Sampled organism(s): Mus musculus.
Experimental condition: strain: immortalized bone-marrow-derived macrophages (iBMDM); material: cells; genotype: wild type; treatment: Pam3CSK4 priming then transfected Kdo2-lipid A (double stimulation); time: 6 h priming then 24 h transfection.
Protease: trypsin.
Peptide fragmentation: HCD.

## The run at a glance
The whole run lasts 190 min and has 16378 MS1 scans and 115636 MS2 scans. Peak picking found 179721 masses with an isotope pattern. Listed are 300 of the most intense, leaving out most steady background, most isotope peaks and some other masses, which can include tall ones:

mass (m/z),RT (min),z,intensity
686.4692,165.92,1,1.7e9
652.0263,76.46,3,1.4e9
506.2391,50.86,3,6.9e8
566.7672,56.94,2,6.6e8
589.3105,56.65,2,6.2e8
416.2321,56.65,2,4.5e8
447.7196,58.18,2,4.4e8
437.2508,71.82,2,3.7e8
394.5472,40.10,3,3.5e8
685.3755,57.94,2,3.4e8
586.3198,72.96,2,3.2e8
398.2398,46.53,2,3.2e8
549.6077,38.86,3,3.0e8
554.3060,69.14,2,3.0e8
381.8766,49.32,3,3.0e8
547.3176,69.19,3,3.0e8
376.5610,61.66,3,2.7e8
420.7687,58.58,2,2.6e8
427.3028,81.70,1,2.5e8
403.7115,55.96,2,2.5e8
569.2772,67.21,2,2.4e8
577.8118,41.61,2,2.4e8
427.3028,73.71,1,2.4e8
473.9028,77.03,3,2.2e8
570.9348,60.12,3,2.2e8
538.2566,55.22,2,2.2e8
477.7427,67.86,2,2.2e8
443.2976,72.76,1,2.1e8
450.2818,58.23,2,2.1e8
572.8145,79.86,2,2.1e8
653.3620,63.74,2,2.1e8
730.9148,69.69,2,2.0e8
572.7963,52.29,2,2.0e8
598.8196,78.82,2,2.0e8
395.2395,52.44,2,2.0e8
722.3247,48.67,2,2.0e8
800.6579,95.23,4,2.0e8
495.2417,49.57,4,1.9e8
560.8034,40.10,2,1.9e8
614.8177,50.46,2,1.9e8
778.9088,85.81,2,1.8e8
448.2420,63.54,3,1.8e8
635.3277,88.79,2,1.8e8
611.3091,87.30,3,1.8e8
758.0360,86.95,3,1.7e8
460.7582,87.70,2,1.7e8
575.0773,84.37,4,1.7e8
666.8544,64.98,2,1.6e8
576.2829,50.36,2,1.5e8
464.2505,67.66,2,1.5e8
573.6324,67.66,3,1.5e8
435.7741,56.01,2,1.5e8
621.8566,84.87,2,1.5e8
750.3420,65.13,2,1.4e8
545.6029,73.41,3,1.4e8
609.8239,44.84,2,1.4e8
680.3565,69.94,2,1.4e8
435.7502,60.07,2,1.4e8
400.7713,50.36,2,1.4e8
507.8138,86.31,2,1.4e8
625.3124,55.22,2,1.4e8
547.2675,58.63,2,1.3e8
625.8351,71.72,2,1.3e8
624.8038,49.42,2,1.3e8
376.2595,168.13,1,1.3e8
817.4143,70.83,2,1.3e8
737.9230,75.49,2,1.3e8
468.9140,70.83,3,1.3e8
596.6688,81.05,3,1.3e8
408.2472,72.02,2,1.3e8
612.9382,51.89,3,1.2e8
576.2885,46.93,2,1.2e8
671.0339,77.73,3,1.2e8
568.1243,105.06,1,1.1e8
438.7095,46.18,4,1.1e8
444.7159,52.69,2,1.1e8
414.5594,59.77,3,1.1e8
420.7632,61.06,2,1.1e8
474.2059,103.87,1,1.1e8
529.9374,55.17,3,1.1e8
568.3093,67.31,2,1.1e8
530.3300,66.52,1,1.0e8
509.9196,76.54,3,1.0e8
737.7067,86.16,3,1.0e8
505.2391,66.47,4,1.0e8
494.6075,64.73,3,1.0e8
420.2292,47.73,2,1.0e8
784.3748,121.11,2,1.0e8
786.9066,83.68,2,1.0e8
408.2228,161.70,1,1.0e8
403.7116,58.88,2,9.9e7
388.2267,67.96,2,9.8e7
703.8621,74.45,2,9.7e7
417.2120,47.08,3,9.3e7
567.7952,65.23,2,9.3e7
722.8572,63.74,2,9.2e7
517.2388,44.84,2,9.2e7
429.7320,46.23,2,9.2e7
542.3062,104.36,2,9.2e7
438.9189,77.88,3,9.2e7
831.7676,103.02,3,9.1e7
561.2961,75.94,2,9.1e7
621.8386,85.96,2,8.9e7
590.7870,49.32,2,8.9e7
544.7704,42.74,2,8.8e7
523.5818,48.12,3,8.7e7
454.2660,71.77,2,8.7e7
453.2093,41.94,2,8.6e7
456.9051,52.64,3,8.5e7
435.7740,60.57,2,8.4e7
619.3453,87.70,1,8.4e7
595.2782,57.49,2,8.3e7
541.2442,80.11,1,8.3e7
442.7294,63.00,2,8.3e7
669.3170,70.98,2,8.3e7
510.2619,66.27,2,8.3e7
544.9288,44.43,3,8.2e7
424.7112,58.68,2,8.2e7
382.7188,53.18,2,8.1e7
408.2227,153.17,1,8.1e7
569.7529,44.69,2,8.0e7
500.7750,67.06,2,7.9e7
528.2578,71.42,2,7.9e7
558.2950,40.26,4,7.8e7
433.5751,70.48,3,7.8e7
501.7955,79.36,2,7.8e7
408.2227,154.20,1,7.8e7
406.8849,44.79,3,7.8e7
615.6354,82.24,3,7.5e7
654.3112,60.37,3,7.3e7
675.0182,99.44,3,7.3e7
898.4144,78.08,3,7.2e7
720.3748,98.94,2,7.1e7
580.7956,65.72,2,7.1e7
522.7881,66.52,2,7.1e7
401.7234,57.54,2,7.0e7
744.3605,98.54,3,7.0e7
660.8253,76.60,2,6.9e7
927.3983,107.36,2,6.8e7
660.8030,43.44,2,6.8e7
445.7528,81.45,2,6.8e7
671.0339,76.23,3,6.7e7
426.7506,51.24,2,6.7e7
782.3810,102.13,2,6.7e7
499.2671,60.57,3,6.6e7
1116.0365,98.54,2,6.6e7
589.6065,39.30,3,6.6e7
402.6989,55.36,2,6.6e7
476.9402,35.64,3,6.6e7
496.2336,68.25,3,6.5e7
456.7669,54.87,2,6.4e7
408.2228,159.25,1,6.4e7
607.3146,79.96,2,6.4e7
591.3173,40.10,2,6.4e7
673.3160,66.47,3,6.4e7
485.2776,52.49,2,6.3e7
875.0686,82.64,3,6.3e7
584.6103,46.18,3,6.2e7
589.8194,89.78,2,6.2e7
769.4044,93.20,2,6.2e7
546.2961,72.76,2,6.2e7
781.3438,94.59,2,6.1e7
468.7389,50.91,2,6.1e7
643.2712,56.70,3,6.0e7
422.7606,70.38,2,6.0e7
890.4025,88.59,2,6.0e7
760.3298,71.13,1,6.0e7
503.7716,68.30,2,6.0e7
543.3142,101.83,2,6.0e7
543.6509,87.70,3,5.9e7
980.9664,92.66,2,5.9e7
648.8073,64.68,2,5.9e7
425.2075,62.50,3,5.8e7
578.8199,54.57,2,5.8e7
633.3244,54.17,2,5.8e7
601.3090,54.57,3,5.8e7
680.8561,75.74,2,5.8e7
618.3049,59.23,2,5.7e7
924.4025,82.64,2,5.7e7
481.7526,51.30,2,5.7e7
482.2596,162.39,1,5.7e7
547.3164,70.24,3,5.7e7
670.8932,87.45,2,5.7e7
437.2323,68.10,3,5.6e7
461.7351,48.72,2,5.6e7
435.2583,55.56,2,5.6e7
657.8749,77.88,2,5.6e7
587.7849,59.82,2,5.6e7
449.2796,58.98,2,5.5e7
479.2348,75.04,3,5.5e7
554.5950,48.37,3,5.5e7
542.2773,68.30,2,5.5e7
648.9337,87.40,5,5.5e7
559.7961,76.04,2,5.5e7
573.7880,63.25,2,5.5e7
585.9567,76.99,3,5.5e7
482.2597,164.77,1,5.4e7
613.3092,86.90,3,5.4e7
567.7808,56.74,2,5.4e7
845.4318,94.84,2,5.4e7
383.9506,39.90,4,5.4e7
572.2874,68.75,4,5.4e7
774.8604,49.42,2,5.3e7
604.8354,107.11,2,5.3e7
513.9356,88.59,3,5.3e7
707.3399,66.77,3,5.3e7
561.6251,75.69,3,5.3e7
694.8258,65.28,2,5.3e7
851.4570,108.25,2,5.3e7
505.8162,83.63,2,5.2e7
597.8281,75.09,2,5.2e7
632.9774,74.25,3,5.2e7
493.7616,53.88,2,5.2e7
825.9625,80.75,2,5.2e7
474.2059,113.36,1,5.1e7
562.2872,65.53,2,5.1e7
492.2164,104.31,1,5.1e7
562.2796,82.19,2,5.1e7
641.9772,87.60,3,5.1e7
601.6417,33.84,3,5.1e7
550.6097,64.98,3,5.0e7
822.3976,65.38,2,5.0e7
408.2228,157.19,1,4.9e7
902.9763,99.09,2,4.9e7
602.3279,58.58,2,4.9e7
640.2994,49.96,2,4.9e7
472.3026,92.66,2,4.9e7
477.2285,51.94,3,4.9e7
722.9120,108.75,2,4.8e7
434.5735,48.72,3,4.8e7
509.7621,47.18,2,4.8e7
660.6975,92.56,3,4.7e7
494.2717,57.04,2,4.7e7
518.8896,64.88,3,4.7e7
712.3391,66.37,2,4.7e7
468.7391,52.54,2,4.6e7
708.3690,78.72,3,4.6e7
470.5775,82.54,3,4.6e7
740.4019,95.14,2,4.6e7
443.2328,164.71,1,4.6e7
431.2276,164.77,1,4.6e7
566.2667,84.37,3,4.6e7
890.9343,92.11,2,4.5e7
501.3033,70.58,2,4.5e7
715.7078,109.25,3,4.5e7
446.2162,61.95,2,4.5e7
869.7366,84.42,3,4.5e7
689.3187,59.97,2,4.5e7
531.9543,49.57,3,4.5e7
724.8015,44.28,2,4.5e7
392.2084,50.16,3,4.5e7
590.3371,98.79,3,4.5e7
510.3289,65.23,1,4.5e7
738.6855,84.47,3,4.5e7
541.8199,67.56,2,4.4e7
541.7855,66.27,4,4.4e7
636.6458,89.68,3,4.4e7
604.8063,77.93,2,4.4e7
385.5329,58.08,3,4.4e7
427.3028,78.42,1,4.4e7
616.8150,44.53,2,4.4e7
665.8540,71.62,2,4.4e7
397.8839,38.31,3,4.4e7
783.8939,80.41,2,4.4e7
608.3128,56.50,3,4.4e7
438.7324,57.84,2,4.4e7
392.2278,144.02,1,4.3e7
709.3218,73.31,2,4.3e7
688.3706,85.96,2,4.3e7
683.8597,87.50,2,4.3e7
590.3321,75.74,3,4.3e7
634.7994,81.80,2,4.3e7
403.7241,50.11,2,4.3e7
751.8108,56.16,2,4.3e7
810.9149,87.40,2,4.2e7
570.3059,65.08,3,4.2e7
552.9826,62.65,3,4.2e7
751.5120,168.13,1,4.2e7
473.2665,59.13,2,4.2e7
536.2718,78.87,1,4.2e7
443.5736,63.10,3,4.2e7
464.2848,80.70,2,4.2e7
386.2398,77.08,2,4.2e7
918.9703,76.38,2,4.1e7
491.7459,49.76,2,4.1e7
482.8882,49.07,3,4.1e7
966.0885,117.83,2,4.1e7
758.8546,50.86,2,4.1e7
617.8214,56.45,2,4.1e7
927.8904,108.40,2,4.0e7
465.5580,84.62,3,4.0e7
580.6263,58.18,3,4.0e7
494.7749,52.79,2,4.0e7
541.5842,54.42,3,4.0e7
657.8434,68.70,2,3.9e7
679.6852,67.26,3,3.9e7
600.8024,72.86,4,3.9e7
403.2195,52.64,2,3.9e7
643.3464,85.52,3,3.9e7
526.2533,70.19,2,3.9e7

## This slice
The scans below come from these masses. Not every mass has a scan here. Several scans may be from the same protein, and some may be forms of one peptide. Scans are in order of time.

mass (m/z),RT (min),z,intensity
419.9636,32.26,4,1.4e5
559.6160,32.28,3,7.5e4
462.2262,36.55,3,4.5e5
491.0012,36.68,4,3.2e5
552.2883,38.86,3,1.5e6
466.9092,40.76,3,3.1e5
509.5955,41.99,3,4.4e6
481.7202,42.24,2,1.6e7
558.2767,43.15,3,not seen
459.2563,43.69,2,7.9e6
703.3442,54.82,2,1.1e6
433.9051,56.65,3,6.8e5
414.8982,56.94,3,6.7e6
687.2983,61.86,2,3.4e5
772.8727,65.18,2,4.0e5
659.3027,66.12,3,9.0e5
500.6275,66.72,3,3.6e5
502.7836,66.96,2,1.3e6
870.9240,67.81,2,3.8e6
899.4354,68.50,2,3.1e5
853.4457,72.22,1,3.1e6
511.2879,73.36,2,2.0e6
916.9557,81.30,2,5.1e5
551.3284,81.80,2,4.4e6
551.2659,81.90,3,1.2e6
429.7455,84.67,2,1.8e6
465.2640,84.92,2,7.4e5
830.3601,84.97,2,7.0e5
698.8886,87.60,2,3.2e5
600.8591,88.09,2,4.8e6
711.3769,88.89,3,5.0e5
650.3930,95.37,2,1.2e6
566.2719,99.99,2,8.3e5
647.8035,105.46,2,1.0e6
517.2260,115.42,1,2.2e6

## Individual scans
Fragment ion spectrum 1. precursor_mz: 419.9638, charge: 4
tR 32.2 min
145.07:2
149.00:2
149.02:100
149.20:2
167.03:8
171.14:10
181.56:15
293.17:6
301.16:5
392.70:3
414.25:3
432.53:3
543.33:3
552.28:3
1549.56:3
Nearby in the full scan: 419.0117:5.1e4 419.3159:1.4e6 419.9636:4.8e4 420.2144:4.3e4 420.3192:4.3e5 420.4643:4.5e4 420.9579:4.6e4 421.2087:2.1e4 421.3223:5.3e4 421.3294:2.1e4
Top hit: RGSLC[Carbamidomethyl]SGC[Carbamidomethyl]QKPITGR
Conf.: 90%
Alternative assignments: none found
From: Paxillin (Pxn, Q8VI36)
Annotation: 301.16 b3 | 414.25 b4 | 543.33 y5 | 552.28 y10^2+

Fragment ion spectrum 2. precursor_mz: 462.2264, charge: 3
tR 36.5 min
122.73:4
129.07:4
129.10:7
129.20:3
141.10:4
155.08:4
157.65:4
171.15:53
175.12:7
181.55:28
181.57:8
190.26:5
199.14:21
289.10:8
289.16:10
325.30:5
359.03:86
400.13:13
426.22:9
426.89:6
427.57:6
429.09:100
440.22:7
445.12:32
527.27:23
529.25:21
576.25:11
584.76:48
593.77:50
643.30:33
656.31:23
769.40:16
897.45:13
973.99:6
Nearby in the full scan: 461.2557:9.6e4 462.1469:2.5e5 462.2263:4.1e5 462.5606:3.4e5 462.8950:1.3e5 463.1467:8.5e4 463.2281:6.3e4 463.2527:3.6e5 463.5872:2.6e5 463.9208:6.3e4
Top hit: VVEC[Carbamidomethyl]QLETHNR
Conf.: 99%
Alternative assignments: none found
From: Serine/threonine-protein kinase WNK1 (Wnk1, P83741)
Annotation: 171.15 a2 | 175.12 y1 | 199.14 b2 | 289.10 internal C[Carbamidomethyl]Q | 289.16 y2 | 426.22 y3 | 527.27 y4 | 529.25 y8^2+ | 584.76 y9-18^2+ | 593.77 y9^2+ | 643.30 y10^2+ | 656.31 y5 | 769.40 y6 | 897.45 y7

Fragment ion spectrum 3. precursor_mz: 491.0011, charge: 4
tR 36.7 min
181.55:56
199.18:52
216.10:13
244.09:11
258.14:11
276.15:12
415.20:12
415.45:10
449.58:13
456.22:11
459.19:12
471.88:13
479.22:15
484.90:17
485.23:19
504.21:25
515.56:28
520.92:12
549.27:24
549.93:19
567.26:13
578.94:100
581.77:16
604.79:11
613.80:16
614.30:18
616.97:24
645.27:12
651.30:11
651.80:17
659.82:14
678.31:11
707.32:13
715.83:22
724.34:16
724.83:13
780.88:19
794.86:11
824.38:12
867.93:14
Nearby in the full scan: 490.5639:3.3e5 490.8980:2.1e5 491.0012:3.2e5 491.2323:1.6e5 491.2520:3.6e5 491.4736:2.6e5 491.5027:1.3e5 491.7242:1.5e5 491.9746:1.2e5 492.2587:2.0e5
Top hit: no confident match

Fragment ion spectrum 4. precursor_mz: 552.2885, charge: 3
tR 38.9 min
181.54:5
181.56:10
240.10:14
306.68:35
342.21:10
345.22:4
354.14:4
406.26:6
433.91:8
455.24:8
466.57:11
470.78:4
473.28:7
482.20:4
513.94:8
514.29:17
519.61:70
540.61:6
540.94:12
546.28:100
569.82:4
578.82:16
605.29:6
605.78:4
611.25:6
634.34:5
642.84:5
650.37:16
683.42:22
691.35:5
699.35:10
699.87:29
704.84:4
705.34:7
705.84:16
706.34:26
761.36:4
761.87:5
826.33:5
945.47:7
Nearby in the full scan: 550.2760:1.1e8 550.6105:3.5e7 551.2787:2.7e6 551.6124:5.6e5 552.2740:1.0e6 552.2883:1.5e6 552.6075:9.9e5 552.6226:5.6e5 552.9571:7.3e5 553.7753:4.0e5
Top hit: QQNQESEKPLQVAR
Conf.: 99%
Alternative assignments: none found
From: Myeloid differentiation primary response protein MyD88 (Myd88, P22366)
Annotation: 240.10 b2-17 | 342.21 y6^2+ | 345.22 y3 | 354.14 b3-17 | 406.26 y7^2+ | 470.78 y8^2+ | 473.28 y4 | 482.20 b4-17 | 514.29 y9^2+ | 546.28 prec-18^3+ | 569.82 y10-18^2+ | 578.82 y10^2+ | 611.25 b5-17 | 634.34 y11-17^2+ | 642.84 y11^2+ | 683.42 y6 | 691.35 y12-17^2+ | 699.87 y12^2+ | 705.34 b12^2+ | 826.33 b7-18

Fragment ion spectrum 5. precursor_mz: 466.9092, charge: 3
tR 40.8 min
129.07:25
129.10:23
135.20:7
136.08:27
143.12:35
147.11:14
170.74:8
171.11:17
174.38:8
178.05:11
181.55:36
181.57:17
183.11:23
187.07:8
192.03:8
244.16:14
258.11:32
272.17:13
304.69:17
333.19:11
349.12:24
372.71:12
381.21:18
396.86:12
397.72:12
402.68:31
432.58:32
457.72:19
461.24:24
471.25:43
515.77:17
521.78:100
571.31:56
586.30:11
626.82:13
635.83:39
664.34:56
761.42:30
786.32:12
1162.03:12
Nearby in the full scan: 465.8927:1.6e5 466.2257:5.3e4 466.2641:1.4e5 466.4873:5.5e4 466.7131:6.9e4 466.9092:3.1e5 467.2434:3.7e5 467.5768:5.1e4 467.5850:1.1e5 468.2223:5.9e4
Top hit: AGEVTFADAHRPK
Conf.: 99%
Alternative assignments: none found
From: Serine/arginine-rich splicing factor 5 (Srsf5, O35326)
Annotation: 129.07 b2 | 129.10 y1-18 | 147.11 y1 | 187.07 internal GE | 244.16 y2 | 258.11 b3 | 304.69 y5^2+ | 381.21 y10^3+ | 397.72 y7^2+ | 471.25 y8^2+ | 521.78 y9^2+ | 571.31 y10^2+ | 626.82 y11-18^2+ | 635.83 y11^2+ | 664.34 y12^2+

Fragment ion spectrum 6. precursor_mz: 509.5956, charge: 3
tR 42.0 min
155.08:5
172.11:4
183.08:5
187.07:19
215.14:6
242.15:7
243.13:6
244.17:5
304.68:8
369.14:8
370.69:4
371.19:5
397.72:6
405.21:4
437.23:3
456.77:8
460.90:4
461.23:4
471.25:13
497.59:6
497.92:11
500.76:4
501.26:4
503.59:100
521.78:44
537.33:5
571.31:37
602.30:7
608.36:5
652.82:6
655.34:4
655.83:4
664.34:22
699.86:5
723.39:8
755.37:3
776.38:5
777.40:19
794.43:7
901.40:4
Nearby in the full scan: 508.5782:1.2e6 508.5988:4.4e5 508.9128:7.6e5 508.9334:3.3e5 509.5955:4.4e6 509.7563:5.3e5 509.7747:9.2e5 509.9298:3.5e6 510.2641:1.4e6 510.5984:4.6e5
Against scan 5, this peptide measures about 128.06 Da heavier. The peaks in common include that scan's y2, y5^2+, y7^2+, y8^2+, y9^2+, y10^2+ and y12^2+. Shifted by that mass, divided by the ion's charge: scan 5's y11^2+ to 699.86 (y13^2+ here).
Top hit: QAGEVTFADAHRPK
Conf.: 99%
Alternative assignments: none found
From: Serine/arginine-rich splicing factor 5 (Srsf5, O35326)
Annotation: 172.11 a2 | 183.08 b2-17 | 187.07 internal GE | 244.17 y2 | 304.68 y5^2+ | 369.14 b4-17 | 397.72 y7^2+ | 471.25 y8^2+ | 503.59 prec-18^3+ | 521.78 y9^2+ | 537.33 y4 | 571.31 y10^2+ | 608.36 y5 | 655.34 y12-18^2+ | 655.83 y12-17^2+ | 664.34 y12^2+ | 699.86 y13^2+ | 723.39 y6 | 777.40 y7-17 | 794.43 y7 | 901.40 b9-18

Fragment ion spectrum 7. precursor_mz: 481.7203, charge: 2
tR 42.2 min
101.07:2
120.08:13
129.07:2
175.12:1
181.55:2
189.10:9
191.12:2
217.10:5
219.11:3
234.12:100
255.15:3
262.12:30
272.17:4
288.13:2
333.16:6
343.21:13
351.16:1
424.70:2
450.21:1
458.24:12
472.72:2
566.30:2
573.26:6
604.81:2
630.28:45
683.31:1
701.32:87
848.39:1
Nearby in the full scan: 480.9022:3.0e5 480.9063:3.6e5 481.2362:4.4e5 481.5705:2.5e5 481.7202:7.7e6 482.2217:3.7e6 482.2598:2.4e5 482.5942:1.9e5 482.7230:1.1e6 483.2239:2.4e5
Top hit: AGFGGDDAPR
Conf.: 99%
Alternative assignments: none found
From: Beta-actin-like protein 2 (Actbl2, Q8BFZ3)
Annotation: 101.07 a2 | 120.08 immonium F | 129.07 b2 | 175.12 y1 | 255.15 y2-17 | 262.12 internal GFG | 272.17 y2 | 333.16 b4 | 343.21 y3 | 458.24 y4 | 472.72 prec-18^2+ | 573.26 y5 | 630.28 y6

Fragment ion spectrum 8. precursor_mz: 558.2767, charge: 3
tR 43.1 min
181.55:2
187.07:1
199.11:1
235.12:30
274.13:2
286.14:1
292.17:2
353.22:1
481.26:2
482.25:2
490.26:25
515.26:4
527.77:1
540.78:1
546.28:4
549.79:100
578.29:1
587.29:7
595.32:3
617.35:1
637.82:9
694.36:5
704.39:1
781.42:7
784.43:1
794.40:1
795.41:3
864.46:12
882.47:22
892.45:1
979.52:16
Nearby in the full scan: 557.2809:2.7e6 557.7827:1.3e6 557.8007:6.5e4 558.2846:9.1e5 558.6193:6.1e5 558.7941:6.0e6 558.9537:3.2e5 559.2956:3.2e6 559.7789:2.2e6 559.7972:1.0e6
Top hit: DGTEGHVTATSSGAGVVK
Conf.: 60%
Alternative assignments: none found
From: Serine/threonine-protein kinase WNK1 (Wnk1, P83741), if the peptide is right
Annotation: 617.35 y7 | 704.39 y8

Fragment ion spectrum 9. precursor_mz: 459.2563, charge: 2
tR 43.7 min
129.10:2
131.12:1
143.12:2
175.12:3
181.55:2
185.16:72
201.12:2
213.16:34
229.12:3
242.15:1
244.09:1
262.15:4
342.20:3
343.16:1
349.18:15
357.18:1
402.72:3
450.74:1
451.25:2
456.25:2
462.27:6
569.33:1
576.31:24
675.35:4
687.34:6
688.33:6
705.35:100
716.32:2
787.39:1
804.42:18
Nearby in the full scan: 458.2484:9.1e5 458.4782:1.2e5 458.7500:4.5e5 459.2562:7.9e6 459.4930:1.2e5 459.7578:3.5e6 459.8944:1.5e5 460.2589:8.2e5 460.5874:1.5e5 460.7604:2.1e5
Top hit: IVENLSSR
Conf.: 99%
Alternative assignments: none found
From: Serine/arginine-rich splicing factor 5 (Srsf5, O35326) (or a close relative)
Annotation: 175.12 y1 | 185.16 a2 | 201.12 internal LS | 213.16 b2 | 229.12 internal VE | 244.09 internal EN | 262.15 y2 | 342.20 b3 | 343.16 internal VEN | 349.18 y3 | 357.18 internal ENL | 402.72 y7^2+ | 450.74 prec-17^2+ | 456.25 b4 | 462.27 y4 | 569.33 b5 | 576.31 y5 | 687.34 y6-18 | 688.33 y6-17 | 705.35 y6 | 787.39 y7-17 | 804.42 y7

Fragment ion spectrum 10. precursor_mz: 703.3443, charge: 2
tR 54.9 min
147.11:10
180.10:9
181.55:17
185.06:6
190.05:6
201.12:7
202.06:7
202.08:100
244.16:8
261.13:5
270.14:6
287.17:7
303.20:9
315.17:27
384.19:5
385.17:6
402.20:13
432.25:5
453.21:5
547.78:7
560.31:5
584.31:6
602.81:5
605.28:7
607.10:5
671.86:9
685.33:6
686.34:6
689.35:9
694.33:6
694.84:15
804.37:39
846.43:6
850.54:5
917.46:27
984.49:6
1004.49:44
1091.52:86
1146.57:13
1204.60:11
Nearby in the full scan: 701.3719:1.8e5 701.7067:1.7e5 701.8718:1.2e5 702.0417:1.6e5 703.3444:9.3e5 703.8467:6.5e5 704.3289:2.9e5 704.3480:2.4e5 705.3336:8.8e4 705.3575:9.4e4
Top hit: SNISSLDEQEGVK
Conf.: 99%
Alternative assignments: none found
From: Gamma-glutamylcyclotransferase (Ggct, Q9D7X8)
Annotation: 147.11 y1 | 185.06 b2-17 | 201.12 internal IS | 202.08 b2 | 287.17 a3 | 303.20 y3 | 315.17 b3 | 384.19 b4-18 | 385.17 b4-17 | 402.20 b4 | 432.25 y4 | 560.31 y5 | 584.31 b6-18 | 602.81 y11^2+ | 689.35 y6 | 694.84 prec-17^2+ | 804.37 y7 | 917.46 y8 | 1004.49 y9 | 1091.52 y10 | 1204.60 y11

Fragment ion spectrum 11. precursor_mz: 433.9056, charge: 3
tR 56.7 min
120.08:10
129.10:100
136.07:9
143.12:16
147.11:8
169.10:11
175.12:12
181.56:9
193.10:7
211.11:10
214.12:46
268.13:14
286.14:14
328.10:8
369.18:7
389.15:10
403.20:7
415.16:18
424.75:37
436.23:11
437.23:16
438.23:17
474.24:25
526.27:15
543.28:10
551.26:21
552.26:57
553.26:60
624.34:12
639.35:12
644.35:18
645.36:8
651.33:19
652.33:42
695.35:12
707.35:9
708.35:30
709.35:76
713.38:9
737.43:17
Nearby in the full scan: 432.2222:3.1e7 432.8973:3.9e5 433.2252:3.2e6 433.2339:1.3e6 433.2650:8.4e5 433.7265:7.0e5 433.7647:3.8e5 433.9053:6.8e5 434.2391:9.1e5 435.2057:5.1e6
Top hit: KDE[Carbamidomethyl]ILGIANNR
Conf.: 15%
Alternative assignments: KD[Carbamidomethyl]EILGIANNR 15%; K[Carbamidomethyl]DEILGIANNR 10%
From: Fermitin family homolog 3 (Fermt3, Q8K1B8), if the peptide is right
Annotation under the best match: 175.12 y1 | 403.20 y3 | 474.24 y4 | 543.28 b4 | 644.35 y6 | 713.38 b6

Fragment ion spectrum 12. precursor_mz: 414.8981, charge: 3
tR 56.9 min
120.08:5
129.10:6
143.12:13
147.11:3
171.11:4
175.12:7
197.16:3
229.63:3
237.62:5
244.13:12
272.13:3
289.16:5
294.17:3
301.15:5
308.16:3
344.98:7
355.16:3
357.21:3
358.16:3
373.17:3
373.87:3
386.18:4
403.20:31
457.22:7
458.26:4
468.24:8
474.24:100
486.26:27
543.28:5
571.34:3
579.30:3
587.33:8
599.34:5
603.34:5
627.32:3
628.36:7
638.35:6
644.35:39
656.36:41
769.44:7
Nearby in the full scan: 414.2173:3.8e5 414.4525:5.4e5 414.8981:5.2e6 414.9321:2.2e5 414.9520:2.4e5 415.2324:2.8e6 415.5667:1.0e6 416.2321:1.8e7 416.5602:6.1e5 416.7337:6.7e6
Top hit: KDEILGIANNR
Conf.: 99%
Alternative assignments: none found
From: Fermitin family homolog 3 (Fermt3, Q8K1B8)
Annotation: 143.12 internal LG-28 | 171.11 internal LG | 175.12 y1 | 237.62 y4^2+ | 244.13 b2 | 272.13 y2-17 | 289.16 y2 | 294.17 y5^2+ | 355.16 b3-18 | 358.16 internal DEI | 373.17 b3 | 386.18 y3-17 | 403.20 y3 | 457.22 y4-17 | 458.26 a4 | 468.24 b4-18 | 474.24 y4 | 486.26 b4 | 571.34 a5 | 587.33 y5 | 599.34 b5 | 627.32 y6-17 | 628.36 a6 | 638.35 b6-18 | 644.35 y6 | 656.36 b6 | 769.44 b7

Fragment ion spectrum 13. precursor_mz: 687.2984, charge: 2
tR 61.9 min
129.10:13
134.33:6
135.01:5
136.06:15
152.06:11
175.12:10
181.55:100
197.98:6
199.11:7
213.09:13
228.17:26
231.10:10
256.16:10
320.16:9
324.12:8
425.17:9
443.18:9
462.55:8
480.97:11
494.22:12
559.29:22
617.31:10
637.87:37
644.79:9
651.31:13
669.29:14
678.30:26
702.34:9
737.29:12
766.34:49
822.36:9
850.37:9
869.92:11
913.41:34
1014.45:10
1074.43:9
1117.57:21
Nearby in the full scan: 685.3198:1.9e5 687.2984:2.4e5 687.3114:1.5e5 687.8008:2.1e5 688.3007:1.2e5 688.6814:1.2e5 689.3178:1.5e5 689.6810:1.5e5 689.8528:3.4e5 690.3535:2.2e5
Top hit: ETETFDM[Oxidation]ESLR
Conf.: 99%
Alternative assignments: none found
From: Serine/threonine-protein kinase TAO3 (Taok3, Q8BYC6)
Annotation: 175.12 y1 | 213.09 b2-18 | 231.10 b2 | 443.18 b4-18 | 651.31 y5 | 702.34 y6-64 | 766.34 y6 | 913.41 y7 | 1014.45 y8

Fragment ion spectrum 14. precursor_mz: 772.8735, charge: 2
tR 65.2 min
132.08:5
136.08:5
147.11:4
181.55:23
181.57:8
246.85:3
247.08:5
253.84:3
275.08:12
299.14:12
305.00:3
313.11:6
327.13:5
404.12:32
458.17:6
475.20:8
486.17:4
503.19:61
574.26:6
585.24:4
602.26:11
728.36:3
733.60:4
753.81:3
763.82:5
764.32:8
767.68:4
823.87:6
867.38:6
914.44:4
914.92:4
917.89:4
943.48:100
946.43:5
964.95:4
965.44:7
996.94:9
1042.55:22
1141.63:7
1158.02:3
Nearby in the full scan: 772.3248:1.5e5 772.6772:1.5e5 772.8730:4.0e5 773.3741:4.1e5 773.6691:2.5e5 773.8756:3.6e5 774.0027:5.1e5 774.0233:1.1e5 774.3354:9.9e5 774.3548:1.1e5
Top hit: [Carbamidomethyl]-GC[Carbamidomethyl]EVVPDVNVSGQK
Conf.: 40%
Alternative assignments: none found
From: Fermitin family homolog 3 (Fermt3, Q8K1B8), if the peptide is right
Annotation: 147.11 y1 | 247.08 a2 | 275.08 b2 | 404.12 b3 | 475.20 a4 | 503.19 b4 | 574.26 a5 | 602.26 b5 | 943.48 y9 | 1042.55 y10 | 1141.63 y11

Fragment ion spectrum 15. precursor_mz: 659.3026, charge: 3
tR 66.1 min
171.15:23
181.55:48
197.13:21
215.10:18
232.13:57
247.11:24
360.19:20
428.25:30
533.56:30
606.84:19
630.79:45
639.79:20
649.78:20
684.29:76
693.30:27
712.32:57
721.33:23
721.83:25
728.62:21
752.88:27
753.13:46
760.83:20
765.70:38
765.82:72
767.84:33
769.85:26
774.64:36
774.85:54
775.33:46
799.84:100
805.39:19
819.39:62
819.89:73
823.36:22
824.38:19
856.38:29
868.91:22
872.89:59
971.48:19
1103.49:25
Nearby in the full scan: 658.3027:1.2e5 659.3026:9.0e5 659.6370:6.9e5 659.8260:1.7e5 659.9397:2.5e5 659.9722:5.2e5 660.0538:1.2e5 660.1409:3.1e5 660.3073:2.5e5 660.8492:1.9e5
Top hit: DRDNH[Oxidation]C[Carbamidomethyl]GLATAASYPVVN
Conf.: 35%
Alternative assignments: none found
From: Procathepsin L (Ctsl, P06797), if the peptide is right
Annotation: 215.10 y2-17 | 232.13 y2 | 360.19 internal YPV | 428.25 y4 | 649.78 b12^2+ | 684.29 b13-18^2+ | 693.30 b13^2+ | 765.82 b14-18^2+ | 823.36 b15^2+ | 872.89 b16^2+

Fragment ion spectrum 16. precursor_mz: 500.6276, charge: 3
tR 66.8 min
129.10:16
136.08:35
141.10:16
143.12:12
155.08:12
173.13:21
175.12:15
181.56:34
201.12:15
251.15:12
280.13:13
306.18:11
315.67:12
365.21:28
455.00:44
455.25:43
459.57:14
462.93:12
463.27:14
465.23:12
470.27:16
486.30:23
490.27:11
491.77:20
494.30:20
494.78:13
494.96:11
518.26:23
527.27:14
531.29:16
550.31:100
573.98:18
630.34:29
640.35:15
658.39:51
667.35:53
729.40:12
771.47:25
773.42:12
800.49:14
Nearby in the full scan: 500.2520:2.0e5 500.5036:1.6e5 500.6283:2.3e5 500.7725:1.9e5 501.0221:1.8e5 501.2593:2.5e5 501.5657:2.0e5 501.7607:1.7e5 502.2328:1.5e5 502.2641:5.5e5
Top hit: LHELHVLTAPTLR
Conf.: 99%
Alternative assignments: none found
From: Carbohydrate deacetylase (Ydjc, Q14BV6)
Annotation: 175.12 y1 | 251.15 b2 | 315.67 b5^2+ | 365.21 b6^2+ | 462.93 y12^3+ | 463.27 b8-18^2+ | 486.30 y4 | 494.96 prec-17^3+ | 630.34 b5 | 658.39 y6 | 729.40 b6 | 771.47 y7

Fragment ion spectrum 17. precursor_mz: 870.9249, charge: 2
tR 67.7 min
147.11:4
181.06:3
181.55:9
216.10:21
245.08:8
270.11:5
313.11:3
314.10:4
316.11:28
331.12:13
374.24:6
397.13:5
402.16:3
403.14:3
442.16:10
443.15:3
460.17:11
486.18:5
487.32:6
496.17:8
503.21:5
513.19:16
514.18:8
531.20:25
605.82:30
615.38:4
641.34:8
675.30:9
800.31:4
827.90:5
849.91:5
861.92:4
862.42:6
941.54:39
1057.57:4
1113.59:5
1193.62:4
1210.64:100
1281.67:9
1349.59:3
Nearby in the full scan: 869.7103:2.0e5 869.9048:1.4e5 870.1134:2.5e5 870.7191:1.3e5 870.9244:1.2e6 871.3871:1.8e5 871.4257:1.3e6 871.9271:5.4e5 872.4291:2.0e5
Top hit: SQDEAPGDPTQQLNLK
Conf.: 99%
Alternative assignments: none found
From: Fermitin family homolog 3 (Fermt3, Q8K1B8)
Annotation: 147.11 y1 | 216.10 b2 | 245.08 internal DE | 270.11 internal PGD | 313.11 b3-18 | 314.10 b3-17 | 316.11 internal DEA | 331.12 b3 | 374.24 y3 | 442.16 b4-18 | 460.17 b4 | 487.32 y4 | 503.21 a5 | 513.19 b5-18 | 514.18 b5-17 | 531.20 b5 | 605.82 y11^2+ | 615.38 y5 | 641.34 y12^2+ | 800.31 b8 | 861.92 prec-18^2+ | 862.42 prec-17^2+ | 941.54 y8 | 1113.59 y10 | 1193.62 y11-17 | 1210.64 y11 | 1281.67 y12 | 1349.59 b13-18

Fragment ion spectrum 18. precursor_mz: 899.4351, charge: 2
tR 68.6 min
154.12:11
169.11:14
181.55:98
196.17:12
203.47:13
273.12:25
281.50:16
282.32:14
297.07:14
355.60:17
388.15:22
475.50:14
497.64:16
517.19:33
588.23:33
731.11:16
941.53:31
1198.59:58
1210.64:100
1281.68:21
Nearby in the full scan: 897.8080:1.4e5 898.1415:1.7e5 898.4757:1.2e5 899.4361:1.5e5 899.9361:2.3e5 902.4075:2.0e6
Top hit: [Carbamidomethyl]-SQDEAPGDPTQQLNLK
Conf.: 40%
Alternative assignments: none found
From: Fermitin family homolog 3 (Fermt3, Q8K1B8), if the peptide is right
Annotation: 273.12 b2 | 388.15 b3 | 517.19 b4 | 588.23 b5 | 941.53 y8 | 1210.64 y11 | 1281.68 y12

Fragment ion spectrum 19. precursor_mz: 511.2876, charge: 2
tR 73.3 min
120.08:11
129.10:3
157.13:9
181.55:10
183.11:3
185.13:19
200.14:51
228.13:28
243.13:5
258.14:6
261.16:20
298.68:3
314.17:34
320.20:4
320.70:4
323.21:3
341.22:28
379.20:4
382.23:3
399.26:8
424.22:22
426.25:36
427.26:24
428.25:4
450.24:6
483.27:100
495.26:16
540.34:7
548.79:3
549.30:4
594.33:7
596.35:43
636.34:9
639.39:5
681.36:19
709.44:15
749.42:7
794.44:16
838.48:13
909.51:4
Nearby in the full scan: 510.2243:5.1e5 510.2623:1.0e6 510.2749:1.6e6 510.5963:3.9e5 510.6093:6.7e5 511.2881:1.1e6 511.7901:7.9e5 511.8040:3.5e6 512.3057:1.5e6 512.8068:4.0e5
Top hit: NLLSVAYKN
Conf.: 99%
Alternative assignments: none found
From: 14-3-3 protein epsilon (Ywhae, P62259) (or a close relative)
Annotation: 200.14 a2 | 228.13 b2 | 258.14 internal SVA | 261.16 y2 | 323.21 b3-18 | 341.22 b3 | 424.22 y3 | 428.25 b4 | 495.26 y4 | 594.33 y5 | 681.36 y6 | 794.44 y7

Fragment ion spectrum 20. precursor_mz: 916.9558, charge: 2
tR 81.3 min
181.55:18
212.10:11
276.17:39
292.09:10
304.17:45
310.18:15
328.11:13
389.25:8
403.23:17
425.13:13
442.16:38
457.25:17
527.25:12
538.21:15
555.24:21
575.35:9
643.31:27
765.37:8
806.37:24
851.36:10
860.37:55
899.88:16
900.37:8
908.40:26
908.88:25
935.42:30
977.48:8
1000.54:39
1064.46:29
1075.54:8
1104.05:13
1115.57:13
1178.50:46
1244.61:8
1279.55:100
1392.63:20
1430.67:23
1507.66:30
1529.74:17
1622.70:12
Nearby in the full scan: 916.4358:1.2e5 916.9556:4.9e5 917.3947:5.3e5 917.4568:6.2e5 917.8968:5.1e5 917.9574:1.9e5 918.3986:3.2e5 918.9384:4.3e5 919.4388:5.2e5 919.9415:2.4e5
Top hit: [Carbamidomethyl]-VFVGEEDPEAQSVTLR
Conf.: 35%
Alternative assignments: none found
From: Fermitin family homolog 3 (Fermt3, Q8K1B8), if the peptide is right
Annotation: 276.17 a2 | 304.17 b2 | 389.25 y3 | 403.23 b3 | 575.35 y5 | 765.37 y14^2+ | 1000.54 y9 | 1115.57 y10 | 1244.61 y11 | 1430.67 y13 | 1529.74 y14

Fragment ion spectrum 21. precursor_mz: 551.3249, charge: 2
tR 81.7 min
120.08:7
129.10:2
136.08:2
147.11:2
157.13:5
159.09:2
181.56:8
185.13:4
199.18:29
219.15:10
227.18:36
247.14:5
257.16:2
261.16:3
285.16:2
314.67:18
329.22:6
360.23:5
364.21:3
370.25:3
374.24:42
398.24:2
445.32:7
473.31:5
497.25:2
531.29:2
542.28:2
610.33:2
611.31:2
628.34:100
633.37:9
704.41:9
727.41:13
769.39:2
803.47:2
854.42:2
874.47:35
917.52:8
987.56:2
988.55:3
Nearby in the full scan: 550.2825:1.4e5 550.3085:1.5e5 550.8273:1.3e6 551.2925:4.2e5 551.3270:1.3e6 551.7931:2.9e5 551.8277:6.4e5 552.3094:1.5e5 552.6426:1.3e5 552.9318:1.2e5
Top hit: LAGGVAPTLFR
Conf.: 80%
Alternative assignments: none found
From: Fermitin family homolog 3 (Fermt3, Q8K1B8), if the peptide is right
Annotation: 120.08 immonium F | 157.13 a2 | 185.13 b2 | 370.25 a5 | 398.24 b5 | 633.37 y5 | 704.41 y6 | 803.47 y7 | 917.52 y9 | 988.55 y10

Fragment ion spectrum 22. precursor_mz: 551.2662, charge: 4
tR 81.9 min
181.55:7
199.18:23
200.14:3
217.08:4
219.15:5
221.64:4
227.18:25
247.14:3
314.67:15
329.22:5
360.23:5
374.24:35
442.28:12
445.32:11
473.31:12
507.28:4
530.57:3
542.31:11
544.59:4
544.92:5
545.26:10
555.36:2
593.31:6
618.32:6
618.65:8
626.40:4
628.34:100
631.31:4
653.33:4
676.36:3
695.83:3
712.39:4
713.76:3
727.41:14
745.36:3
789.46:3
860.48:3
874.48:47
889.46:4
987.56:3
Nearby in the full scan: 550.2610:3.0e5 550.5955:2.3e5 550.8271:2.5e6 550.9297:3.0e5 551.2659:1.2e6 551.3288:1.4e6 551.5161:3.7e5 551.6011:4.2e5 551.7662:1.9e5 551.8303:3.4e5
Top hit: no reliable match

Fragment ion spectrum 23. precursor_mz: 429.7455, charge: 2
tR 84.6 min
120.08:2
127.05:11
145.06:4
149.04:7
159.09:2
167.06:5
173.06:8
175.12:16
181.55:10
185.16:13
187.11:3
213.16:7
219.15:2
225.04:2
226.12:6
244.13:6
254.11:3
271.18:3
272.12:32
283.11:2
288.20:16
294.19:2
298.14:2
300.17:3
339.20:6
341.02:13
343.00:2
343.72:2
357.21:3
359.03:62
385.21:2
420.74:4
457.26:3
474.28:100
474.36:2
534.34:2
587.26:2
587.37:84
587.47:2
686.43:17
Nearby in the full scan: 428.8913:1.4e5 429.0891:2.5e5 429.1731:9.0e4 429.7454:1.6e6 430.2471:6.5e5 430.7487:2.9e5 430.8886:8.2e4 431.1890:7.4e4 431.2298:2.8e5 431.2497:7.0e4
Top hit: GDVLWLR
Conf.: 98%
Alternative assignments: none found
From: Fermitin family homolog 3 (Fermt3, Q8K1B8)
Annotation: 145.06 a2 | 159.09 immonium W | 173.06 b2 | 175.12 y1 | 185.16 internal VL-28 | 213.16 internal VL | 244.13 a3 | 254.11 b3-18 | 271.18 y2-17 | 272.12 b3 | 288.20 y2 | 294.19 y4^2+ | 300.17 internal LW | 343.72 y5^2+ | 357.21 a4 | 385.21 b4 | 420.74 prec-18^2+ | 457.26 y3-17 | 474.28 y3 | 587.37 y4 | 686.43 y5

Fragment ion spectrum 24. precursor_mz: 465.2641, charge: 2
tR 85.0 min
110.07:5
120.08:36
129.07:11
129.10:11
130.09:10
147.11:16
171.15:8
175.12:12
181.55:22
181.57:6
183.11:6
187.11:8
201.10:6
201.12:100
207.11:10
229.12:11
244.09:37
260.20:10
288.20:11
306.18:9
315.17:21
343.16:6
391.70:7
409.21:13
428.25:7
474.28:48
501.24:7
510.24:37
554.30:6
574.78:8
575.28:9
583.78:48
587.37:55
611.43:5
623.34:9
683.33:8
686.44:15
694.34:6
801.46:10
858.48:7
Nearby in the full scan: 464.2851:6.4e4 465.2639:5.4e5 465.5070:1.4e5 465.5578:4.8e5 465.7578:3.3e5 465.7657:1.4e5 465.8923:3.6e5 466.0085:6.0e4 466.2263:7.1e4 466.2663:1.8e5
Relative to scan 23, the neutral mass is about 71.04 Da heavier. Recurring here: scan 23's y1, y2, y3, y4 and y5. Moved by the same mass: scan 23's b2 to 244.09 (b3 here), b3 to 343.16 (b4 here).
Top hit: AGDVLWLR
Conf.: 99%
Alternative assignments: none found
From: Fermitin family homolog 3 (Fermt3, Q8K1B8)
Annotation: 129.07 b2 | 175.12 y1 | 244.09 b3 | 288.20 y2 | 315.17 a4 | 343.16 b4 | 474.28 y3 | 587.37 y4 | 686.44 y5 | 801.46 y6 | 858.48 y7

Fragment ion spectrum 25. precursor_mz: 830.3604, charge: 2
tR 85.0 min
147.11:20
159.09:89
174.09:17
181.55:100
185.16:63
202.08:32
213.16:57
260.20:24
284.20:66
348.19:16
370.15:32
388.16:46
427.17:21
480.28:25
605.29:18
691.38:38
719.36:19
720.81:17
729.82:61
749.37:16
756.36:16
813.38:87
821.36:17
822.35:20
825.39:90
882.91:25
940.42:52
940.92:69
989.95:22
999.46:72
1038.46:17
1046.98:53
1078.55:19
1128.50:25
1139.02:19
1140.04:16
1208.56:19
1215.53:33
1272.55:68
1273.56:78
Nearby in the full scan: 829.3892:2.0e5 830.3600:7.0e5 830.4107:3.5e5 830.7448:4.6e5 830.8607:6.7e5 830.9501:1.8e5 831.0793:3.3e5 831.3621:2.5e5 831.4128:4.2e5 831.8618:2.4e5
Top hit: NSWGSEWGM[Oxidation]EGYIK
Conf.: 99%
Alternative assignments: none found
From: Procathepsin L (Ctsl, P06797)
Annotation: 147.11 y1 | 159.09 immonium W | 174.09 a2 | 202.08 b2 | 260.20 y2 | 370.15 b3-18 | 388.16 b3 | 427.17 b4-18 | 480.28 y4 | 720.81 y12-18^2+ | 729.82 y12^2+ | 756.36 y6 | 813.38 y7 | 821.36 prec-18^2+ | 999.46 y8 | 1128.50 y9 | 1208.56 y11-64 | 1215.53 y10 | 1272.55 y11 | 1273.56 y11 M+1

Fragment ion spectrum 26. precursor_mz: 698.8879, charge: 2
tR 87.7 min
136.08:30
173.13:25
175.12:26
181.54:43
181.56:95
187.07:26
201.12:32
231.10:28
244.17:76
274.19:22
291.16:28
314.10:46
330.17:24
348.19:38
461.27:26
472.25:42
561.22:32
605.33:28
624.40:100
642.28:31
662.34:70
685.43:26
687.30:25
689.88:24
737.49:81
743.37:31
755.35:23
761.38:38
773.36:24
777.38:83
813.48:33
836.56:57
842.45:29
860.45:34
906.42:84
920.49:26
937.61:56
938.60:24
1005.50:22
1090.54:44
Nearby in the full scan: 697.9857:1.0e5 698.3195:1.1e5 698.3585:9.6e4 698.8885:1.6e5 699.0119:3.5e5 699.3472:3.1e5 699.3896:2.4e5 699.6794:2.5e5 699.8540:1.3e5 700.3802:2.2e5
Top hit: DSEQTVIPAVIPK
Conf.: 90%
Alternative assignments: none found
From: Serine/threonine-protein kinase WNK1 (Wnk1, P83741)
Annotation: 244.17 y2 | 314.10 b3-18 | 561.22 b5 | 624.40 y6 | 642.28 b6-18 | 689.88 prec-18^2+ | 737.49 y7 | 755.35 b7-18 | 773.36 b7 | 836.56 y8 | 937.61 y9

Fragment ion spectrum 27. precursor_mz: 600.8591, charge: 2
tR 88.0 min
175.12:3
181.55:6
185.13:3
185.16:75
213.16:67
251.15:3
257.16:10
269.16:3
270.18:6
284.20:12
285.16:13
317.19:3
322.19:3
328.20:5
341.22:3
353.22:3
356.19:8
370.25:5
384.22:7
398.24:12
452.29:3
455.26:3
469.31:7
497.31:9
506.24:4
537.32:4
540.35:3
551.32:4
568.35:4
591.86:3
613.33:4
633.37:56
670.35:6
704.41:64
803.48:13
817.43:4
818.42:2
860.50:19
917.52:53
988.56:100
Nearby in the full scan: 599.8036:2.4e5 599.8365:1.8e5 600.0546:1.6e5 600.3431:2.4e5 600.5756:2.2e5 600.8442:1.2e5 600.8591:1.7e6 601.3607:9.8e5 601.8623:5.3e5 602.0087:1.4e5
Top hit: VLAGGVAPTLFR
Conf.: 99%
Alternative assignments: none found
From: Fermitin family homolog 3 (Fermt3, Q8K1B8)
Annotation: 175.12 y1 | 185.13 internal LA | 185.16 a2 | 213.16 b2 | 284.20 b3 | 285.16 internal AGGV | 322.19 y2 | 341.22 b4 | 370.25 a5 | 398.24 b5 | 469.31 a6 | 497.31 b6 | 540.35 a7 | 551.32 y11^2+ | 568.35 b7 | 591.86 prec-18^2+ | 633.37 y5 | 704.41 y6 | 803.48 y7 | 860.50 y8 | 917.52 y9 | 988.56 y10

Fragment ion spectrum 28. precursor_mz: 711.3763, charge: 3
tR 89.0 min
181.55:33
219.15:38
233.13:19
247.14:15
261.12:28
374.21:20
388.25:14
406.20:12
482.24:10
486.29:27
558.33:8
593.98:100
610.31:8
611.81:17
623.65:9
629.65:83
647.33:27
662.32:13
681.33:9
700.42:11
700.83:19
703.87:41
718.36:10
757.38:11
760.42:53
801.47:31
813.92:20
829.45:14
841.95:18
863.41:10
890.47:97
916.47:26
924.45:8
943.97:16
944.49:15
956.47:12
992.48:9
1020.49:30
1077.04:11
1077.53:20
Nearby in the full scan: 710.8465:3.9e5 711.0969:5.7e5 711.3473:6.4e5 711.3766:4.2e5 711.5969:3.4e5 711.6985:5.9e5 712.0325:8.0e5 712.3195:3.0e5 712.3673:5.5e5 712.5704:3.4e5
Top hit: LKGSAPSDM[Oxidation]LDSLTTIPELK
Conf.: 60%
Alternative assignments: none found
From: Fermitin family homolog 3 (Fermt3, Q8K1B8), if the peptide is right
Annotation: 486.29 y4 | 700.42 y6 | 801.47 y7

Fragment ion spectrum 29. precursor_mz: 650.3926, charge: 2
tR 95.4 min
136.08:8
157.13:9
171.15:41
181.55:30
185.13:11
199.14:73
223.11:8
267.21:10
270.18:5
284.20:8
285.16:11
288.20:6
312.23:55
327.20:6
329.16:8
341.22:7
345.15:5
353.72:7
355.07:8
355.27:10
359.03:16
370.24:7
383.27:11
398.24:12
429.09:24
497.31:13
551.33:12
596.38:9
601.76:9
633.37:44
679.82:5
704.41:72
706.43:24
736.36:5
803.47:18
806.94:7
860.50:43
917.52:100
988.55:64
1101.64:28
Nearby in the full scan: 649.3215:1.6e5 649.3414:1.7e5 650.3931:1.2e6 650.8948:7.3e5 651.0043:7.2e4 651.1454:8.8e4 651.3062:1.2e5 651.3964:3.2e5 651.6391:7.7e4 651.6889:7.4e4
Against scan 27, this peptide measures about 99.07 Da heavier. The peaks in common include scan 27's y5, y6, y7, y8, y9, y10 and y11^2+. Moved by the same mass: that scan's b2 to 312.23 (b3 here), b3 to 383.27 (b4 here), b5 to 497.31 (b6 here), b6 to 596.38 (b7 here).
Top hit: VVLAGGVAPTLFR
Conf.: 99%
Alternative assignments: none found
From: Fermitin family homolog 3 (Fermt3, Q8K1B8)
Annotation: 157.13 internal LA-28 | 171.15 a2 | 185.13 internal LA | 199.14 b2 | 284.20 internal VLA | 285.16 internal AGGV | 312.23 b3 | 341.22 internal VLAG | 355.27 a4 | 383.27 b4 | 497.31 b6 | 551.33 y11^2+ | 596.38 b7 | 633.37 y5 | 704.41 y6 | 803.47 y7 | 860.50 y8 | 917.52 y9 | 988.55 y10 | 1101.64 y11

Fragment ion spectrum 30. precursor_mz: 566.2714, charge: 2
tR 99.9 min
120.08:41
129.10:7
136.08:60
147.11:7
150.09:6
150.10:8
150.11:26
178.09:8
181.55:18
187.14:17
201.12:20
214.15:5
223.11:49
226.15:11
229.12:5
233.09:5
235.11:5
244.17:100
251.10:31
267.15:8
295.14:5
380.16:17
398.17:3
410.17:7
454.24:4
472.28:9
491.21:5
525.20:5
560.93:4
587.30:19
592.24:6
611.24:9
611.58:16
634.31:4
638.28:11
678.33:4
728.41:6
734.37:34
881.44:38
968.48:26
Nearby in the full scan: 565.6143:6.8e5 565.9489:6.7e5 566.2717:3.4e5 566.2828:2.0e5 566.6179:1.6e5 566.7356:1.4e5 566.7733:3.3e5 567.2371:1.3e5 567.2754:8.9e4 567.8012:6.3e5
Top hit: YSFFDLDPK
Conf.: 99%
Alternative assignments: none found
From: Fermitin family homolog 3 (Fermt3, Q8K1B8)
Annotation: 120.08 immonium F | 129.10 y1-18 | 136.08 immonium Y | 147.11 y1 | 201.12 internal DL-28 | 223.11 a2 | 226.15 y2-18 | 229.12 internal DL | 233.09 b2-18 | 235.11 internal SF | 244.17 y2 | 251.10 b2 | 267.15 internal FF-28 | 295.14 internal FF | 380.16 b3-18 | 398.17 b3 | 410.17 internal FFD | 472.28 y4 | 491.21 internal FDLD | 587.30 y5 | 734.37 y6 | 881.44 y7 | 968.48 y8

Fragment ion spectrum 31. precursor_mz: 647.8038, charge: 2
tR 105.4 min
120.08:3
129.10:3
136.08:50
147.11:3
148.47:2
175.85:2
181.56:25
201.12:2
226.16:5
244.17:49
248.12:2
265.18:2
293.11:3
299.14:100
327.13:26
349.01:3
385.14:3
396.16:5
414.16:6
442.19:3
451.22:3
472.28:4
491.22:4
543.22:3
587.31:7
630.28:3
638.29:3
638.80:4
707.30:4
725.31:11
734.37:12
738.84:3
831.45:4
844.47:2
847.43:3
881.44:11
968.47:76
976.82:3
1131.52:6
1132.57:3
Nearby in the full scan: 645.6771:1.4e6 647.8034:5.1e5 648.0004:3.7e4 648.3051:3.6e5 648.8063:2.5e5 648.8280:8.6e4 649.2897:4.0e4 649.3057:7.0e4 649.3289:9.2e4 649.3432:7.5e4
Against scan 30, this peptide measures about 163.06 Da heavier. The peaks in common include that scan's y1, y2, y4, y5, y6, y7 and y8. Shifted by that mass: that scan's b2 to 414.16 (b3 here).
Top hit: YYSFFDLDPK
Conf.: 99%
Alternative assignments: none found
From: Fermitin family homolog 3 (Fermt3, Q8K1B8)
Annotation: 120.08 immonium F | 129.10 y1-18 | 136.08 immonium Y | 147.11 y1 | 226.16 y2-18 | 244.17 y2 | 299.14 a2 | 327.13 b2 | 396.16 b3-18 | 414.16 b3 | 472.28 y4 | 543.22 b4-18 | 587.31 y5 | 638.80 prec-18^2+ | 734.37 y6 | 881.44 y7 | 968.47 y8

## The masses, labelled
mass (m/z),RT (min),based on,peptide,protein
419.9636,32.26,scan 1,RGSLC[Carbamidomethyl]SGC[Carbamidomethyl]QKPITGR,Pxn
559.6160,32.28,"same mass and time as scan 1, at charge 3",RGSLC[Carbamidomethyl]SGC[Carbamidomethyl]QKPITGR,Pxn
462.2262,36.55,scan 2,VVEC[Carbamidomethyl]QLETHNR,Wnk1
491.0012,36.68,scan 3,not assigned,-
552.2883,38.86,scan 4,QQNQESEKPLQVAR,Myd88
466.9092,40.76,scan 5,AGEVTFADAHRPK,Srsf5
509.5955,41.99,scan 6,QAGEVTFADAHRPK,Srsf5
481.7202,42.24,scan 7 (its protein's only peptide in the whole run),AGFGGDDAPR,Actbl2 (rests on one peptide)
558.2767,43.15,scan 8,DGTEGHVTATSSGAGVVK (uncertain),"Wnk1, if the peptide is right"
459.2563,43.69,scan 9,IVENLSSR,Srsf5 (or a close relative)
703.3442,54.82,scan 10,SNISSLDEQEGVK,Ggct
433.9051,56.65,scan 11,KDE[Carbamidomethyl]ILGIANNR (only a guess),"Fermt3, if the peptide is right"
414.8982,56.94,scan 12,KDEILGIANNR,Fermt3
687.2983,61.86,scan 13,ETETFDM[Oxidation]ESLR,Taok3
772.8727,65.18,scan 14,[Carbamidomethyl]-GC[Carbamidomethyl]EVVPDVNVSGQK (only a guess),"Fermt3, if the peptide is right"
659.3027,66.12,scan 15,DRDNH[Oxidation]C[Carbamidomethyl]GLATAASYPVVN (only a guess),"Ctsl, if the peptide is right"
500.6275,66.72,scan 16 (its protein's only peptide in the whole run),LHELHVLTAPTLR,Ydjc (rests on one peptide)
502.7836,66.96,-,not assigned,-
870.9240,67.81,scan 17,SQDEAPGDPTQQLNLK,Fermt3
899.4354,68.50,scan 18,[Carbamidomethyl]-SQDEAPGDPTQQLNLK (only a guess),"Fermt3, if the peptide is right"
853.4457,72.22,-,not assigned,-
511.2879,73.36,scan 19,NLLSVAYKN,Ywhae (or a close relative)
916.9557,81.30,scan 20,[Carbamidomethyl]-VFVGEEDPEAQSVTLR (only a guess),"Fermt3, if the peptide is right"
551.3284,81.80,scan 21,LAGGVAPTLFR (uncertain),"Fermt3, if the peptide is right"
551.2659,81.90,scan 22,not assigned,-
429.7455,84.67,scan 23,GDVLWLR,Fermt3
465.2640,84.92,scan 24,AGDVLWLR,Fermt3
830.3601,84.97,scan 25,NSWGSEWGM[Oxidation]EGYIK,Ctsl
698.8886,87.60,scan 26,DSEQTVIPAVIPK,Wnk1
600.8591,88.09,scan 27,VLAGGVAPTLFR,Fermt3
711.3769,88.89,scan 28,LKGSAPSDM[Oxidation]LDSLTTIPELK (uncertain),"Fermt3, if the peptide is right"
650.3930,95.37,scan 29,VVLAGGVAPTLFR,Fermt3
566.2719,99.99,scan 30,YSFFDLDPK,Fermt3
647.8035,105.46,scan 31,YYSFFDLDPK,Fermt3
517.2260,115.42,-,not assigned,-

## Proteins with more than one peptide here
- Scans 2 and 26: 2 peptides of Serine/threonine-protein kinase WNK1 (Wnk1, P83741). These scans cover residues 1127-1137 and 1978-1990 of its 2377 residues. Scan 8 may belong here too.
- Scans 5, 6 and 9: 3 peptides of Serine/arginine-rich splicing factor 5 (Srsf5, O35326). These scans cover residues 111-118 and 130-143 of its 269 residues. 1 of the peptides could also come from a close relative.
- Scans 12, 17, 23, 24, 27, 29, 30 and 31: 8 peptides of Fermitin family homolog 3 (Fermt3, Q8K1B8). These scans cover residues 167-179, 243-250, 253-262, 386-401 and 565-575 of its 665 residues. Scans 11, 14, 18, 20, 21 and 28 may belong here too.